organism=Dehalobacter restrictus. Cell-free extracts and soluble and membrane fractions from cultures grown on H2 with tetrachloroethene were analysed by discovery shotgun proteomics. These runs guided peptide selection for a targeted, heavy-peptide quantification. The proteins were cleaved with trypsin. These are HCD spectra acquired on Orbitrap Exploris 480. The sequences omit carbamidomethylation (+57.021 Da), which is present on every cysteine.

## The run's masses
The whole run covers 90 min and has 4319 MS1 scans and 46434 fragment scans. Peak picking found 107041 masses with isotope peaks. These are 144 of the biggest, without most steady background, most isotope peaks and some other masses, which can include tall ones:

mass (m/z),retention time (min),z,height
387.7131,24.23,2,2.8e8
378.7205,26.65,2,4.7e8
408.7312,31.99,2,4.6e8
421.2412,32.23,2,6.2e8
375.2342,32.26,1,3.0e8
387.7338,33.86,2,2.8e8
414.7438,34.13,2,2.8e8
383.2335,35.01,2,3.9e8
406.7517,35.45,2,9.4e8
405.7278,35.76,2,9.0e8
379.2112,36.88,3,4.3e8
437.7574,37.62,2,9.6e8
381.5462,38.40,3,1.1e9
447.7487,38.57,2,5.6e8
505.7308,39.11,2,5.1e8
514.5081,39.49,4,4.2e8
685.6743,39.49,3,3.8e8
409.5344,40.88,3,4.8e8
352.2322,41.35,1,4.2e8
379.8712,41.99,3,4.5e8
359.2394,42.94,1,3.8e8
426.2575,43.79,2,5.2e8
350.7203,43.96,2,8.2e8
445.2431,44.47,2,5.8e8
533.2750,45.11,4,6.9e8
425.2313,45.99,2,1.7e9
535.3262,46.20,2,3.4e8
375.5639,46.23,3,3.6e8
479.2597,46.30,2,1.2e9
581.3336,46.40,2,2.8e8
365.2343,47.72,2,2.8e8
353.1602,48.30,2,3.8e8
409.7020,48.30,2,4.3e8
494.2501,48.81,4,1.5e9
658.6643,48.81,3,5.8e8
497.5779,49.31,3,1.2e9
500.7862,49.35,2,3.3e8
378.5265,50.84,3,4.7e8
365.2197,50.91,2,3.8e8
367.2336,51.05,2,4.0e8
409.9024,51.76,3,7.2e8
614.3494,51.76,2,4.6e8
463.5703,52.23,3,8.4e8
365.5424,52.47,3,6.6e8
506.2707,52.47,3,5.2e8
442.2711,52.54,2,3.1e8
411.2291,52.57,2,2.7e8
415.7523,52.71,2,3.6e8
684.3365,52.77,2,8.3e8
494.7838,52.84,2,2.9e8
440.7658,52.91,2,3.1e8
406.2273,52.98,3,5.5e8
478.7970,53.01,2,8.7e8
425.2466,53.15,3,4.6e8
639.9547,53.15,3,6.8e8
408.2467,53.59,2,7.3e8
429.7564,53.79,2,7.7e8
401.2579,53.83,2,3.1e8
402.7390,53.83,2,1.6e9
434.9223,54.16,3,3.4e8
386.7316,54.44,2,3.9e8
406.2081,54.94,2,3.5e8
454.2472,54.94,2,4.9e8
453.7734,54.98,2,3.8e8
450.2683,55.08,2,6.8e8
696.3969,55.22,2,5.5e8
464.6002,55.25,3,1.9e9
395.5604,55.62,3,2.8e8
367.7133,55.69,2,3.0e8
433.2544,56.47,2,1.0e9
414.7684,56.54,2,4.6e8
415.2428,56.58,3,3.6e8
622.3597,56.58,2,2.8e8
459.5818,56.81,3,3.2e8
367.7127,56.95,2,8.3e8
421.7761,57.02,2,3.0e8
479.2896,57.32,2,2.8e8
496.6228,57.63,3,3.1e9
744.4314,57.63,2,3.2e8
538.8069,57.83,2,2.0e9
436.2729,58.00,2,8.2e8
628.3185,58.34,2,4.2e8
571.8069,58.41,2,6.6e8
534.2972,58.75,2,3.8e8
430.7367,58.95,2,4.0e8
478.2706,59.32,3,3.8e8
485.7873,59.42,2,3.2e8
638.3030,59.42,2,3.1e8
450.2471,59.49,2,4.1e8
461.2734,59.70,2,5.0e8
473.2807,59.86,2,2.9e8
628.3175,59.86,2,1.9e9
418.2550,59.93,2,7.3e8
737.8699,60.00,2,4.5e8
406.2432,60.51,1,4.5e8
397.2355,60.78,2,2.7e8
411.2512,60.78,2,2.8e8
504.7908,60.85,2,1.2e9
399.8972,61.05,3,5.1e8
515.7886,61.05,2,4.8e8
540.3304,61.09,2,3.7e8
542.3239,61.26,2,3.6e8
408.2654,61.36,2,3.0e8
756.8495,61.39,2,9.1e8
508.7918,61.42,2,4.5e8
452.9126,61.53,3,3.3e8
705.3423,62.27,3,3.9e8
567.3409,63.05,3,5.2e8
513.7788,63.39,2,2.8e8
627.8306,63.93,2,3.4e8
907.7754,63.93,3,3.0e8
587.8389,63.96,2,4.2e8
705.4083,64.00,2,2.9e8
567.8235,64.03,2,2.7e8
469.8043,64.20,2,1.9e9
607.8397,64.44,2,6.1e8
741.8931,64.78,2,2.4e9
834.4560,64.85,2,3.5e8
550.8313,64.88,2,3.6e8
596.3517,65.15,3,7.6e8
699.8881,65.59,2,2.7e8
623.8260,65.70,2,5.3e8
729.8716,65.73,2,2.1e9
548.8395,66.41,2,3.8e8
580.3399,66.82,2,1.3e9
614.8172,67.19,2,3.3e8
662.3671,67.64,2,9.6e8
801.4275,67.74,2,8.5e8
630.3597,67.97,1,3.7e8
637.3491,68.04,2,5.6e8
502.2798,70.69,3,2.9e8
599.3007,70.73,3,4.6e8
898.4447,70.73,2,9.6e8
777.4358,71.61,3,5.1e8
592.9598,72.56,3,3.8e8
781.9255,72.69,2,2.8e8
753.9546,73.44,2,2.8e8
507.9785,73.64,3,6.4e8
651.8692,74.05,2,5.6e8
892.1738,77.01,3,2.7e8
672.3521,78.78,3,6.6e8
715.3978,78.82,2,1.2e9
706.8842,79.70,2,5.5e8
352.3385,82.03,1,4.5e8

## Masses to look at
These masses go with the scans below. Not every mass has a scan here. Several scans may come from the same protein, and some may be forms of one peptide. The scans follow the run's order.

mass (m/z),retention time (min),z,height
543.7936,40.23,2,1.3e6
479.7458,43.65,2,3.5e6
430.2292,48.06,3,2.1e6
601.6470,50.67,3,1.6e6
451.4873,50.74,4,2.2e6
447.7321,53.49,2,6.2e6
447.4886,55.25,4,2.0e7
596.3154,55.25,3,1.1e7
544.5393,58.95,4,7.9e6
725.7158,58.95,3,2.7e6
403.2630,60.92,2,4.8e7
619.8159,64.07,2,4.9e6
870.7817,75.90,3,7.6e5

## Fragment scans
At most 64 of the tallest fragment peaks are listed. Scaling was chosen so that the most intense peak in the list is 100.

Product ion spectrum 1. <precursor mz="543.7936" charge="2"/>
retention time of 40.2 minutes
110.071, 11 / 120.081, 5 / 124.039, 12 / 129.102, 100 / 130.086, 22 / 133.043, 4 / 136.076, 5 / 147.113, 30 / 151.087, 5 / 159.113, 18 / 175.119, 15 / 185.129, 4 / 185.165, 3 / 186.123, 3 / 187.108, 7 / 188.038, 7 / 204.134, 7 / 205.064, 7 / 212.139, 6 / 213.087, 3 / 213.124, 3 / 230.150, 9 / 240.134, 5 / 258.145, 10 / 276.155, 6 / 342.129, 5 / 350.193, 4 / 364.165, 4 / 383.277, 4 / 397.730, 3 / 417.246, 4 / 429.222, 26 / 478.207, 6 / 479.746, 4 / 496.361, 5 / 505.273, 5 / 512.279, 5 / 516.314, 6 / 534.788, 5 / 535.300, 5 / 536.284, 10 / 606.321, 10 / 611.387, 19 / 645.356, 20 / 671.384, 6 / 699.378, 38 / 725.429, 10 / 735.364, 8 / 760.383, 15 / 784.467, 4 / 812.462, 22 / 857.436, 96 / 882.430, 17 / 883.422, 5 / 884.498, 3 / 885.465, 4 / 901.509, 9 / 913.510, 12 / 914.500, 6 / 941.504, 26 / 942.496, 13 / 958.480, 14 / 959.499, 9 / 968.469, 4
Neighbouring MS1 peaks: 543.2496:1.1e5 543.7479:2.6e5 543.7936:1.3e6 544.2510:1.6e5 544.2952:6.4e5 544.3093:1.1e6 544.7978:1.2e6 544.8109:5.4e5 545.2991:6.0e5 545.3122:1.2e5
Interpretation: KTPDEVLER
How sure: confident, 99%
Fragment ions: y1 at 175.119, b2-18 at 212.139, b2-17 at 213.124, b2 at 230.150, internal-PDE at 342.129, y3 at 417.246, y7^2+ at 429.222, y8^2+ at 479.746, y4 at 516.314, prec-18^2+ at 534.788, y5 at 645.356, y6 at 760.383, y7 at 857.436, y8 at 958.480
Likely co-fragmented peptide: SVIRNELEK [z=2] - y1 at 147.113, b2 at 187.108, y2 at 276.155, b6 at 699.378, b7 at 812.462, y7 at 901.509, b8 at 941.504

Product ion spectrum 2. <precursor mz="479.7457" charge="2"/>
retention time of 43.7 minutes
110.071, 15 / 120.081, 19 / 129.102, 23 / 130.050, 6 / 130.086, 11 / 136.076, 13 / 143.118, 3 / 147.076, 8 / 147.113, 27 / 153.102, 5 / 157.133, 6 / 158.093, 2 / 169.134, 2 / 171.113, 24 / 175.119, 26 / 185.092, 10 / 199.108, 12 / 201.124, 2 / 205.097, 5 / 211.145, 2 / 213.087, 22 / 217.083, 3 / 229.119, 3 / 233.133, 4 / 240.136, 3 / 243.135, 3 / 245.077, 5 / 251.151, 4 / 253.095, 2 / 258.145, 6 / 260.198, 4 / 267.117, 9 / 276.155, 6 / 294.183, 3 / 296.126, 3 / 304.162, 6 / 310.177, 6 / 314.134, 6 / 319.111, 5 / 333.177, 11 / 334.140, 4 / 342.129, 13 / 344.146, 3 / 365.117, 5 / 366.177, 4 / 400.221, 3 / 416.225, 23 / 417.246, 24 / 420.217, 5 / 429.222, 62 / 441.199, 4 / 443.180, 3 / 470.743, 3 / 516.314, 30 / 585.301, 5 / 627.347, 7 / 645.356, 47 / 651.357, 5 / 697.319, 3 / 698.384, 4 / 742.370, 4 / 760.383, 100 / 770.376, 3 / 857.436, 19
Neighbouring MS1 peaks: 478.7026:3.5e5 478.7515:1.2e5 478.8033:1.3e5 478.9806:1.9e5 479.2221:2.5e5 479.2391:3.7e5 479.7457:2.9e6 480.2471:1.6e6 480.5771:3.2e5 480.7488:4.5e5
Compared with scan 1, the neutral mass is about 128.10 Da lighter. The peaks in common include that scan's y1, y3, y4, y5, y6, y7 and y7^2+.
Interpretation: TPDEVLER
How sure: confident, 99%
Fragment ions: y1-17 at 158.093, a2 at 171.113, y1 at 175.119, internal-PD-28 at 185.092, b2 at 199.108, internal-EV-28 at 201.124, internal-PD at 213.087, internal-DE-28 at 217.083, internal-EV at 229.119, internal-LE at 243.135, internal-DE at 245.077, b3-18 at 296.126, y2 at 304.162, b3 at 314.134, internal-PDE at 342.129, internal-DEV at 344.146, y3-17 at 400.221, y3 at 417.246, y7-18^2+ at 420.217, y7^2+ at 429.222, internal-PDEV at 441.199, b4 at 443.180, prec-18^2+ at 470.743, y4 at 516.314, y5-18 at 627.347, y5 at 645.356, y6-18 at 742.370, y6 at 760.383, y7 at 857.436

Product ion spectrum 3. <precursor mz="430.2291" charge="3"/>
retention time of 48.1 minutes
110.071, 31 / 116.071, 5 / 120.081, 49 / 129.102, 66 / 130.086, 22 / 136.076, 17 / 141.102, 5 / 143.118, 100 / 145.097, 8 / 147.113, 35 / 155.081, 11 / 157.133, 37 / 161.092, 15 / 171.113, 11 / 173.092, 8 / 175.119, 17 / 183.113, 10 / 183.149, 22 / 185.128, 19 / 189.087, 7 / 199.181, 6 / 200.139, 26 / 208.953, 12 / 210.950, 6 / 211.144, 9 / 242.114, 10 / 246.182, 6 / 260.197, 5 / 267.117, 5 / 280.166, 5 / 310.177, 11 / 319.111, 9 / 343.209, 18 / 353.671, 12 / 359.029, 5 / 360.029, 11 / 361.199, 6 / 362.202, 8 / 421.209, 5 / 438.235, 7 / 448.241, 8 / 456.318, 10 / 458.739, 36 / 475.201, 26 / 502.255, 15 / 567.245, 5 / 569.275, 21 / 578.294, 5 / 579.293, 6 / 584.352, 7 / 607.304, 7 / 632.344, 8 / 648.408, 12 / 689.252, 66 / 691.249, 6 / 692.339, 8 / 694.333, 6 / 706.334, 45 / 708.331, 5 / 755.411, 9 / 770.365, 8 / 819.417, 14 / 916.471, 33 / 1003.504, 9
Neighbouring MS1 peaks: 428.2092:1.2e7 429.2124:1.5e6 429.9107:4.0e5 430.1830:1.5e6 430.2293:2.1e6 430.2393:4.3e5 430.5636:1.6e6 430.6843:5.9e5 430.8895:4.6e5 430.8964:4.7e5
Interpretation: IATSPIHMQYK
How sure: confident, 99%
Fragment ions: immonium H at 110.071, y1-18 at 129.102, y1-17 at 130.086, immonium Y at 136.076, y1 at 147.113, a2 at 157.133, b2 at 185.128, y2 at 310.177, y5^2+ at 353.671, y3-17 at 421.209, y3 at 438.235, y7^2+ at 458.739, y8^2+ at 502.255, y4 at 569.275, y10-18^2+ at 579.293, internal-PIHMQ at 607.304, y5 at 706.334, internal-PIHMQY at 770.365, y6 at 819.417, y7 at 916.471, y8 at 1003.504

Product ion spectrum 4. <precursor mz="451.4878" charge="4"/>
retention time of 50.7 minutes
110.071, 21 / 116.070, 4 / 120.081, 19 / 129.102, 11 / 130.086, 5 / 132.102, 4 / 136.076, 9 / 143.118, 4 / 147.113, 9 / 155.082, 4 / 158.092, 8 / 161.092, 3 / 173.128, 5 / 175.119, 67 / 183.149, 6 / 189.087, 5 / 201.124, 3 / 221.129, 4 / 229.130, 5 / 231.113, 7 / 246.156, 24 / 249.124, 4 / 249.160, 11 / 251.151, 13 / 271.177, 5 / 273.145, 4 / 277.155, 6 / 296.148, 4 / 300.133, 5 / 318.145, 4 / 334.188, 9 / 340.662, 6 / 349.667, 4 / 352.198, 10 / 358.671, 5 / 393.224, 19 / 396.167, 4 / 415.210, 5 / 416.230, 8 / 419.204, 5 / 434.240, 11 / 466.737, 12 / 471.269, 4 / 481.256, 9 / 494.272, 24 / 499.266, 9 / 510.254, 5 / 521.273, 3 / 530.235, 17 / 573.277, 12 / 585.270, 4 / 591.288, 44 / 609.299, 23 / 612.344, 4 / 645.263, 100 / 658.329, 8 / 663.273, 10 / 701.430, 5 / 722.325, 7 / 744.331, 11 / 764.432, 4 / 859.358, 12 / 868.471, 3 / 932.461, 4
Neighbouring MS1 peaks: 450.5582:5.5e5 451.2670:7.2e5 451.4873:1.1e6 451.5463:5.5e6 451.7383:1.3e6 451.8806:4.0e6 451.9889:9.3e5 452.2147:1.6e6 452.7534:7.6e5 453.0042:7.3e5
Interpretation: IHTFIATSPIHM(ox)QYK
How sure: confident, 99%
Fragment ions: immonium H at 110.071, immonium F at 120.081, y1-18 at 129.102, y1-17 at 130.086, immonium Y at 136.076, y1 at 147.113, b2 at 251.151, b3-18 at 334.188, b3 at 352.198, y7^2+ at 466.737, a4 at 471.269, b4-18 at 481.256, b4 at 499.266, y8^2+ at 510.254, y4-64 at 521.273, y4 at 585.270, b5 at 612.344, y5-64 at 658.329, y5 at 722.325, y7-64 at 868.471, y7 at 932.461

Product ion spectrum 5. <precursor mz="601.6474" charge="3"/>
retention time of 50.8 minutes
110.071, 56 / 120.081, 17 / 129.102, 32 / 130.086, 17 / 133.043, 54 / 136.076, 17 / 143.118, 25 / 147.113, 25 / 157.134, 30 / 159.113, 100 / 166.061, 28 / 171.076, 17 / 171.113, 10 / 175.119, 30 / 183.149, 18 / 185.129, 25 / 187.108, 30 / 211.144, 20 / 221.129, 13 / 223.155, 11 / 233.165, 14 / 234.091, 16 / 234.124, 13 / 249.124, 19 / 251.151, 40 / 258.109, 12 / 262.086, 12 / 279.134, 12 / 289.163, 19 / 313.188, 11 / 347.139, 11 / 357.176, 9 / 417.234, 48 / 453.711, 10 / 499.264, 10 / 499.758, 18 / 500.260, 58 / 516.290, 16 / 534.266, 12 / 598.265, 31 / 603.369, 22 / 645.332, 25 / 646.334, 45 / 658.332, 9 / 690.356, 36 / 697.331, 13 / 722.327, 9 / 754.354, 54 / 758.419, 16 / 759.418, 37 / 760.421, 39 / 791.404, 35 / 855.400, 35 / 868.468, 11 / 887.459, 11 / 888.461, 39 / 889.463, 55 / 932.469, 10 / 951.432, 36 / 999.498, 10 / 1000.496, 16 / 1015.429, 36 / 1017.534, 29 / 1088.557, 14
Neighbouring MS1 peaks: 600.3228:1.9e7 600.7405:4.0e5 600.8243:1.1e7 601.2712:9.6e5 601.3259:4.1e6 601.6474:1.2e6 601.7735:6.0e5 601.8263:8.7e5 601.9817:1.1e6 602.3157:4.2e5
The same neutral mass as scan 4, at another charge and at about the same time. The peaks in common include that scan's b2, b4, y1, y5 and y7.
Interpretation: IHTFIATSPIHM(ox)QYK
How sure: probable, 90%
Fragment ions: immonium H at 110.071, immonium F at 120.081, y1-18 at 129.102, y1-17 at 130.086, immonium Y at 136.076, y1 at 147.113, a2 at 223.155, b2 at 251.151, b4 at 499.264, y5-64 at 658.332, y5 at 722.327, y7-64 at 868.468, y7 at 932.469
Likely co-fragmented peptide: LAQEIENLGGR [z=2] - y1 at 175.119, b2 at 185.129, y3 at 289.163, b3 at 313.188, y5 at 516.290, y6 at 645.332, y7 at 758.419, y8 at 887.459

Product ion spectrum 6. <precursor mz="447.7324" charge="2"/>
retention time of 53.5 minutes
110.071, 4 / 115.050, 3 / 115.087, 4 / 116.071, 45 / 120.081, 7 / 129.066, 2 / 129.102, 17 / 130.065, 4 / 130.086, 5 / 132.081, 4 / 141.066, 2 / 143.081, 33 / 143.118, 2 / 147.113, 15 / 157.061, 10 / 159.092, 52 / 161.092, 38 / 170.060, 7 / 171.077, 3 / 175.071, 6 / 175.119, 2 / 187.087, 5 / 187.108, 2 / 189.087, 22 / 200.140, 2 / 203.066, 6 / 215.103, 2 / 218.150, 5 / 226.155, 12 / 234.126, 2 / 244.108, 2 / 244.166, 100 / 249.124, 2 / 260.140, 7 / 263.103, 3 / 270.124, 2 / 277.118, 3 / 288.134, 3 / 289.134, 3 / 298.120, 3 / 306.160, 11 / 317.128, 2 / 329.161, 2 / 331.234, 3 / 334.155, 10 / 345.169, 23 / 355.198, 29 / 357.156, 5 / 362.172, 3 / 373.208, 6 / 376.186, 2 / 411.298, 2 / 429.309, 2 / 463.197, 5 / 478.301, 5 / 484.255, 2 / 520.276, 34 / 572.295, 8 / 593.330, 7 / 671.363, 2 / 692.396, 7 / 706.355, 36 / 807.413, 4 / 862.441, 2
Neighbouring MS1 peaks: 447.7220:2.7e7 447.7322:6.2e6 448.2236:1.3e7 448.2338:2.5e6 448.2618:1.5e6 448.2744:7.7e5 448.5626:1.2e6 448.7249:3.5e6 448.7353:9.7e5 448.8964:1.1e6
Interpretation: SDVDFLAK
How sure: probable, 90%
Fragment ions: immonium F at 120.081, y1-18 at 129.102, y1-17 at 130.086, y1 at 147.113, a2 at 175.071, y2-18 at 200.140, b2 at 203.066, y2 at 218.150, y3 at 331.234, y4 at 478.301, y5 at 593.330, y6 at 692.396

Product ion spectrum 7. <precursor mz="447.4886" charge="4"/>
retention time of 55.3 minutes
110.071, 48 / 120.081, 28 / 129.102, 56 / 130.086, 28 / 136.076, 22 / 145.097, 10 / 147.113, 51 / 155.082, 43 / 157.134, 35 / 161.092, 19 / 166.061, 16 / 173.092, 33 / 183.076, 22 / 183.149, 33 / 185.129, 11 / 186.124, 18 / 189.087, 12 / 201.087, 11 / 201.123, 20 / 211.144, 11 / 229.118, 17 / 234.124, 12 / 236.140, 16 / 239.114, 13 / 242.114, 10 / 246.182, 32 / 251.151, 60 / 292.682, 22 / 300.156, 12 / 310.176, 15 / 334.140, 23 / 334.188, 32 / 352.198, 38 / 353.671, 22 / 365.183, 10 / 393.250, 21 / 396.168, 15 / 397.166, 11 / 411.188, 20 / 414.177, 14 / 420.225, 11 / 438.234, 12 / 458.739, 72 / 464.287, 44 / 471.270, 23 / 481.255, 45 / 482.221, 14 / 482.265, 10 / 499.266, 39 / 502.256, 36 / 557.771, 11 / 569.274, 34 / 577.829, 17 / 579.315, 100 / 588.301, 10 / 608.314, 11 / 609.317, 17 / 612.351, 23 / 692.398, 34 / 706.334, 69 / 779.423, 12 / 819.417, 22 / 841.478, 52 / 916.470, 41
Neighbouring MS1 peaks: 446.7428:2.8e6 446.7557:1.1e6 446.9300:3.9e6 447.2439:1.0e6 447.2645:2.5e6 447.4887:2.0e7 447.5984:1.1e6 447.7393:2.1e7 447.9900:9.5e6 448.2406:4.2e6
Relative to scan 5, this peptide measures about 16.00 Da lighter. Recurring here: scan 5's b2, b4 and y1. Moved by the same mass: that scan's y5 to 706.334, y7 to 916.470.
Interpretation: IHTFIATSPIHMQYK
How sure: confident, 99%
Fragment ions: immonium H at 110.071, immonium F at 120.081, y1-18 at 129.102, y1-17 at 130.086, immonium Y at 136.076, internal-AT-28 at 145.097, y1 at 147.113, internal-AT-18 at 155.082, internal-IA-28 at 157.134, internal-TS-28 at 161.092, internal-AT at 173.092, internal-PI-28 at 183.149, internal-IA at 185.129, internal-TS at 189.087, internal-PI at 211.144, internal-HT at 239.114, b2 at 251.151, y2 at 310.176, b3-18 at 334.188, b3 at 352.198, y5^2+ at 353.671, internal-HMQ at 397.166, y3-18 at 420.225, y3 at 438.234, y7^2+ at 458.739, a4 at 471.270, b4-18 at 481.255, b4 at 499.266, y8^2+ at 502.256, y4 at 569.274, y10^2+ at 588.301, b5 at 612.351, y5 at 706.334, y6 at 819.417, y7 at 916.470

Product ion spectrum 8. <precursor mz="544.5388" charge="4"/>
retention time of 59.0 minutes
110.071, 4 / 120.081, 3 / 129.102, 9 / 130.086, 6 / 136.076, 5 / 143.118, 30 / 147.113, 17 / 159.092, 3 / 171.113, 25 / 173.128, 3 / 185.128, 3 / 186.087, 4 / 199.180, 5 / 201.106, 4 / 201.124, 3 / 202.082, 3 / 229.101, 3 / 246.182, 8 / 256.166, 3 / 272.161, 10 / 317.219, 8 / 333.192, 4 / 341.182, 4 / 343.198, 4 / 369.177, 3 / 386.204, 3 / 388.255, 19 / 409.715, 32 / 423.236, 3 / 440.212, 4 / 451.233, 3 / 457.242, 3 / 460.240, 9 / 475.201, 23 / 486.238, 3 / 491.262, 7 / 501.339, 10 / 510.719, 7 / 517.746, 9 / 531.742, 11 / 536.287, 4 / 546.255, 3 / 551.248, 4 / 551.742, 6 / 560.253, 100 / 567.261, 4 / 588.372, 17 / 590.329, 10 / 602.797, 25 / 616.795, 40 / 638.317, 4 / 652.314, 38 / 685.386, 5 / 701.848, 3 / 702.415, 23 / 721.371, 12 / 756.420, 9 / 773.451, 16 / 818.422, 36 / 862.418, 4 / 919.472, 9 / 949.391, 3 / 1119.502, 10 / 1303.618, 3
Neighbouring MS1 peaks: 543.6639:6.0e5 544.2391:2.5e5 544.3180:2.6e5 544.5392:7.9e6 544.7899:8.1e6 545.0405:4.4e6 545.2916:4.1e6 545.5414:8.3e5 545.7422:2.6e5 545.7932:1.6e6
Interpretation: VSVHCHNDLGLAVANSLAAVK
How sure: confident, 99%
Fragment ions: immonium H at 110.071, y1-18 at 129.102, y1-17 at 130.086, internal-LG-28 at 143.118, y1 at 147.113, internal-LG at 171.113, internal-SL-28 at 173.128, internal-LA at 185.128, internal-AN at 186.087, internal-SL at 201.124, internal-NS at 202.082, y2 at 246.182, internal-LAA at 256.166, internal-SLA at 272.161, y3 at 317.219, y7-17^2+ at 343.198, internal-ANSL at 386.204, y4 at 388.255, b4 at 423.236, b8^2+ at 475.201, y5 at 501.339, b9^2+ at 531.742, b10-18^2+ at 551.248, b10-17^2+ at 551.742, b10^2+ at 560.253, y6 at 588.372, b11^2+ at 616.795, b12^2+ at 652.314, y7-17 at 685.386, b13^2+ at 701.848, y7 at 702.415, y8-17 at 756.420, y8 at 773.451, b8 at 949.391, b10 at 1119.502, b12 at 1303.618

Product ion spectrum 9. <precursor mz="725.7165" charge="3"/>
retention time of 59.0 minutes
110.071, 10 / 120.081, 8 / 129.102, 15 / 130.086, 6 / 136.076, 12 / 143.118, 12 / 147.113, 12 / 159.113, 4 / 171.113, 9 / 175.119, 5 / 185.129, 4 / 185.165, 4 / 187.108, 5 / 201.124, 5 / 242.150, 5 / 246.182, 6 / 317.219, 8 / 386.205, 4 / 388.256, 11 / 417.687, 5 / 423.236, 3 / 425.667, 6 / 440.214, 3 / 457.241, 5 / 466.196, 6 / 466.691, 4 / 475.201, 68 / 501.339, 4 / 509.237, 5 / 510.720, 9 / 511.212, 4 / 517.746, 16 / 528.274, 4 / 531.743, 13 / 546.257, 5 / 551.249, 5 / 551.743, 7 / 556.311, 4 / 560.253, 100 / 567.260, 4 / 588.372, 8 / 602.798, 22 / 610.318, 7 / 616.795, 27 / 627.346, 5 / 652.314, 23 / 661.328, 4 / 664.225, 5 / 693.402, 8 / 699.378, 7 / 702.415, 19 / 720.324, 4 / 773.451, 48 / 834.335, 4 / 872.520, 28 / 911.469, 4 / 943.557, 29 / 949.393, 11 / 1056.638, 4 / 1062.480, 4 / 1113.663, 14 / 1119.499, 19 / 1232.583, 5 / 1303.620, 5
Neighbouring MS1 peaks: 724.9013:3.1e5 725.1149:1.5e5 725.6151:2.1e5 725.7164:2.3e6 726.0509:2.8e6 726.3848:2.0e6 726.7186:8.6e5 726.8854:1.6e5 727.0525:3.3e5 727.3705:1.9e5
Same neutral mass as scan 8, at another charge and at about the same time. Recurring here: that scan's y1, y2, y3, y4, y5, y6, y7 and y8.
Interpretation: VSVHCHNDLGLAVANSLAAVK
How sure: confident, 99%
Fragment ions: immonium H at 110.071, y1-18 at 129.102, y1-17 at 130.086, internal-LG-28 at 143.118, y1 at 147.113, y3^2+ at 159.113, internal-LG at 171.113, internal-LA at 185.129, b2 at 187.108, internal-SL at 201.124, internal-GLA at 242.150, y2 at 246.182, y3 at 317.219, internal-ANSL at 386.205, y4 at 388.256, b7^2+ at 417.687, b4 at 423.236, b8-18^2+ at 466.196, b8-17^2+ at 466.691, b8^2+ at 475.201, y5 at 501.339, b9^2+ at 531.743, b10-18^2+ at 551.249, b10-17^2+ at 551.743, b10^2+ at 560.253, y6 at 588.372, b11^2+ at 616.795, b12^2+ at 652.314, y7 at 702.415, b6 at 720.324, y8 at 773.451, y9 at 872.520, y10 at 943.557, b8 at 949.393, y11 at 1056.638, b9 at 1062.480, y12 at 1113.663, b10 at 1119.499, b11 at 1232.583, b12 at 1303.620

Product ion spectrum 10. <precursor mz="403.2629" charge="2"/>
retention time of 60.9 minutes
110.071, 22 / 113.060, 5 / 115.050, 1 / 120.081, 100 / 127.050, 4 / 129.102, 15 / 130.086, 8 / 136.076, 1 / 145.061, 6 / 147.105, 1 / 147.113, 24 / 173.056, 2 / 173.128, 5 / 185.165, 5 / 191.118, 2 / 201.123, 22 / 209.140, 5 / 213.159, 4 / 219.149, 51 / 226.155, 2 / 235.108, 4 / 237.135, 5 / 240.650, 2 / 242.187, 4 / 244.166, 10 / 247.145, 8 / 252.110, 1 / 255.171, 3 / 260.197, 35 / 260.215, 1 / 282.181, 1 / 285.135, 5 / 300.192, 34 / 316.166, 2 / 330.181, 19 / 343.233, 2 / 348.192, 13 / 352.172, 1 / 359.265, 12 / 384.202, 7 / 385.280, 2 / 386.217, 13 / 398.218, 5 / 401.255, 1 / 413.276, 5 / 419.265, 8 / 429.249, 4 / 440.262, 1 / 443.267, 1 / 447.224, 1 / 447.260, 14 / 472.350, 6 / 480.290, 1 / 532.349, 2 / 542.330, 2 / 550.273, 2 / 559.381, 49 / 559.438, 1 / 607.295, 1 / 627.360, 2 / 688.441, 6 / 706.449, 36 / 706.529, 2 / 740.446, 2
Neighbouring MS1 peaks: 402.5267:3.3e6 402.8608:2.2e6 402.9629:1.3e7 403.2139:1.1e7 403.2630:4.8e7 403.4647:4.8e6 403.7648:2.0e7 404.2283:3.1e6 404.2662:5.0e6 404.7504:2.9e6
Interpretation: VFSLVIK
How sure: confident, 99%
Fragment ions: immonium F at 120.081, y1-18 at 129.102, y1-17 at 130.086, y1 at 147.113, internal-SL-28 at 173.128, internal-LV-28 at 185.165, internal-SL at 201.123, internal-LV at 213.159, a2 at 219.149, internal-FS at 235.108, y2-18 at 242.187, b2 at 247.145, y2 at 260.197, internal-SLV-18 at 282.181, internal-SLV at 300.192, b3-18 at 316.166, internal-FSL-18 at 330.181, internal-FSL at 348.192, y3 at 359.265, internal-SLVI at 413.276, a4 at 419.265, b4-18 at 429.249, b4 at 447.260, y4 at 472.350, y5 at 559.381, y6-18 at 688.441, y6 at 706.449

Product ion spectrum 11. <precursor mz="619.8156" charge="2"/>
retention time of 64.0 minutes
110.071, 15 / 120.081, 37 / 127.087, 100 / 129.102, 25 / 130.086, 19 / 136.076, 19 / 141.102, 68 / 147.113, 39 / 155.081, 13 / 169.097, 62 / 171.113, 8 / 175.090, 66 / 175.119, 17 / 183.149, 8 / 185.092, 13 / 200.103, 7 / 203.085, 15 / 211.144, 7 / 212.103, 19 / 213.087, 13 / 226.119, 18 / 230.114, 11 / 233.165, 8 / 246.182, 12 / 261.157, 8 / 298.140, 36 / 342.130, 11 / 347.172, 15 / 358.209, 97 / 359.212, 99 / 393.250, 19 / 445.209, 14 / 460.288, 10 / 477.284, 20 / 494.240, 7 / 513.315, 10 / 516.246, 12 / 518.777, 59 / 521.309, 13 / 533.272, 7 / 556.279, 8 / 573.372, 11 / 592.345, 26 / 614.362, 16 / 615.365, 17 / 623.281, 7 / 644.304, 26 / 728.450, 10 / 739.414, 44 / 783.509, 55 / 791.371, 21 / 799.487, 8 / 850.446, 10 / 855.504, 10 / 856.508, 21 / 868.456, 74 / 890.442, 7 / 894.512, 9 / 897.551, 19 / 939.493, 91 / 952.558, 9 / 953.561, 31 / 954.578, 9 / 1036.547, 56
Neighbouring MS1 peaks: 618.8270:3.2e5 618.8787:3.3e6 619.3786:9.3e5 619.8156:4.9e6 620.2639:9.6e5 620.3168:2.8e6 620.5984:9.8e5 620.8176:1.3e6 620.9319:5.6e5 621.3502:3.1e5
Interpretation: AMPAEFAQFVK
How sure: confident, 99%
Fragment ions: immonium F at 120.081, y1-18 at 129.102, y1-17 at 130.086, y1 at 147.113, a2 at 175.090, b2 at 203.085, y2 at 246.182, internal-PAE at 298.140, internal-FAQ at 347.172, y3 at 393.250, internal-PAEF at 445.209, internal-FAQF at 494.240, internal-PAEFA at 516.246, y9^2+ at 518.777, y4 at 521.309, y5 at 592.345, internal-PAEFAQ at 644.304, y6 at 739.414, y7-18 at 850.446, y7 at 868.456, y8 at 939.493, y9 at 1036.547

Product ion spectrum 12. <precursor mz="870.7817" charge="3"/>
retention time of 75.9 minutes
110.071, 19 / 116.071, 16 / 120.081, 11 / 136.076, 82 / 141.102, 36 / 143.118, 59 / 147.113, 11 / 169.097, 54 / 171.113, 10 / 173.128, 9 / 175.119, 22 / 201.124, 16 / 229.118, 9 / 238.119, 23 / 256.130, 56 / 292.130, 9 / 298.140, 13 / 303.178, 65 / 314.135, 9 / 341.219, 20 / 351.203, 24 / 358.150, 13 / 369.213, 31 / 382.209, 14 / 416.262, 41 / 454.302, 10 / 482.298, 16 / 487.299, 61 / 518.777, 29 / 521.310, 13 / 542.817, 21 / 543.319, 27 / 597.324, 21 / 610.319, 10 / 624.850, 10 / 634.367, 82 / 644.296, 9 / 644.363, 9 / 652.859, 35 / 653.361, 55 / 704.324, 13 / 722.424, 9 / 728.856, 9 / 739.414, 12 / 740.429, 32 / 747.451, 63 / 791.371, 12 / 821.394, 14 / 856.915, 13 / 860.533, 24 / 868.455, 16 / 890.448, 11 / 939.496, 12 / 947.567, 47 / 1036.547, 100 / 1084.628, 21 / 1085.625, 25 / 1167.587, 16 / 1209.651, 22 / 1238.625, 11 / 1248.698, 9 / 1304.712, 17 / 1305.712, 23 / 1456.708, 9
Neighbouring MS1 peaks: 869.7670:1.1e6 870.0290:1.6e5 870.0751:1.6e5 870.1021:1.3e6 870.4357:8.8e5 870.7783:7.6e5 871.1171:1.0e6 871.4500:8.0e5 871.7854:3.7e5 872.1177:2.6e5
Compared with scan 11, the neutral mass is about 1371.71 Da heavier. Recurring here: scan 11's y1, y4, y6, y7, y8, y9 and y9^2+.
Interpretation: AGATVINIPDTVGYAMPAEFAQFVK
How sure: probable, 90%
Fragment ions: immonium F at 120.081, immonium Y at 136.076, y1 at 147.113, internal-GYA at 292.130, internal-PAE at 298.140, internal-PDT at 314.135, internal-INI at 341.219, b5-18 at 382.209, y9^2+ at 518.777, y4 at 521.310, b7-17 at 610.319, b8-18 at 722.424, y6 at 739.414, b8 at 740.429, y7 at 868.455, y8 at 939.496, y9 at 1036.547, y10 at 1167.587, b13 at 1209.651, y11 at 1238.625

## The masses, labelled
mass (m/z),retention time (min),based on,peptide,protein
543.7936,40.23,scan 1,KTPDEVLER,leuA
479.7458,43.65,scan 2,TPDEVLER,leuA
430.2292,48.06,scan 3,IATSPIHMQYK,leuA
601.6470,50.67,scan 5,IHTFIATSPIHM(ox)QYK,leuA
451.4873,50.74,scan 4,IHTFIATSPIHM(ox)QYK,leuA
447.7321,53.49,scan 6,SDVDFLAK,leuA
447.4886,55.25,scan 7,IHTFIATSPIHMQYK,leuA
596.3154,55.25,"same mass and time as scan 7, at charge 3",IHTFIATSPIHMQYK,leuA
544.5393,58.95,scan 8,VSVHCHNDLGLAVANSLAAVK,leuA
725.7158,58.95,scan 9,VSVHCHNDLGLAVANSLAAVK,leuA
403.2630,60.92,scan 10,VFSLVIK,leuA
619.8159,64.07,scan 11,AMPAEFAQFVK,leuA
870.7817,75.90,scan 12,AGATVINIPDTVGYAMPAEFAQFVK,leuA

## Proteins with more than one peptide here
- Scans 1, 2, 3, 4, 5, 6, 7, 8, 9, 10, 11 and 12: 9 peptides of 2-isopropylmalate synthase (leuA, A0A857DJY6). These scans cover residues 95-109, 112-120, 145-184 and 198-218 of its 511 residues.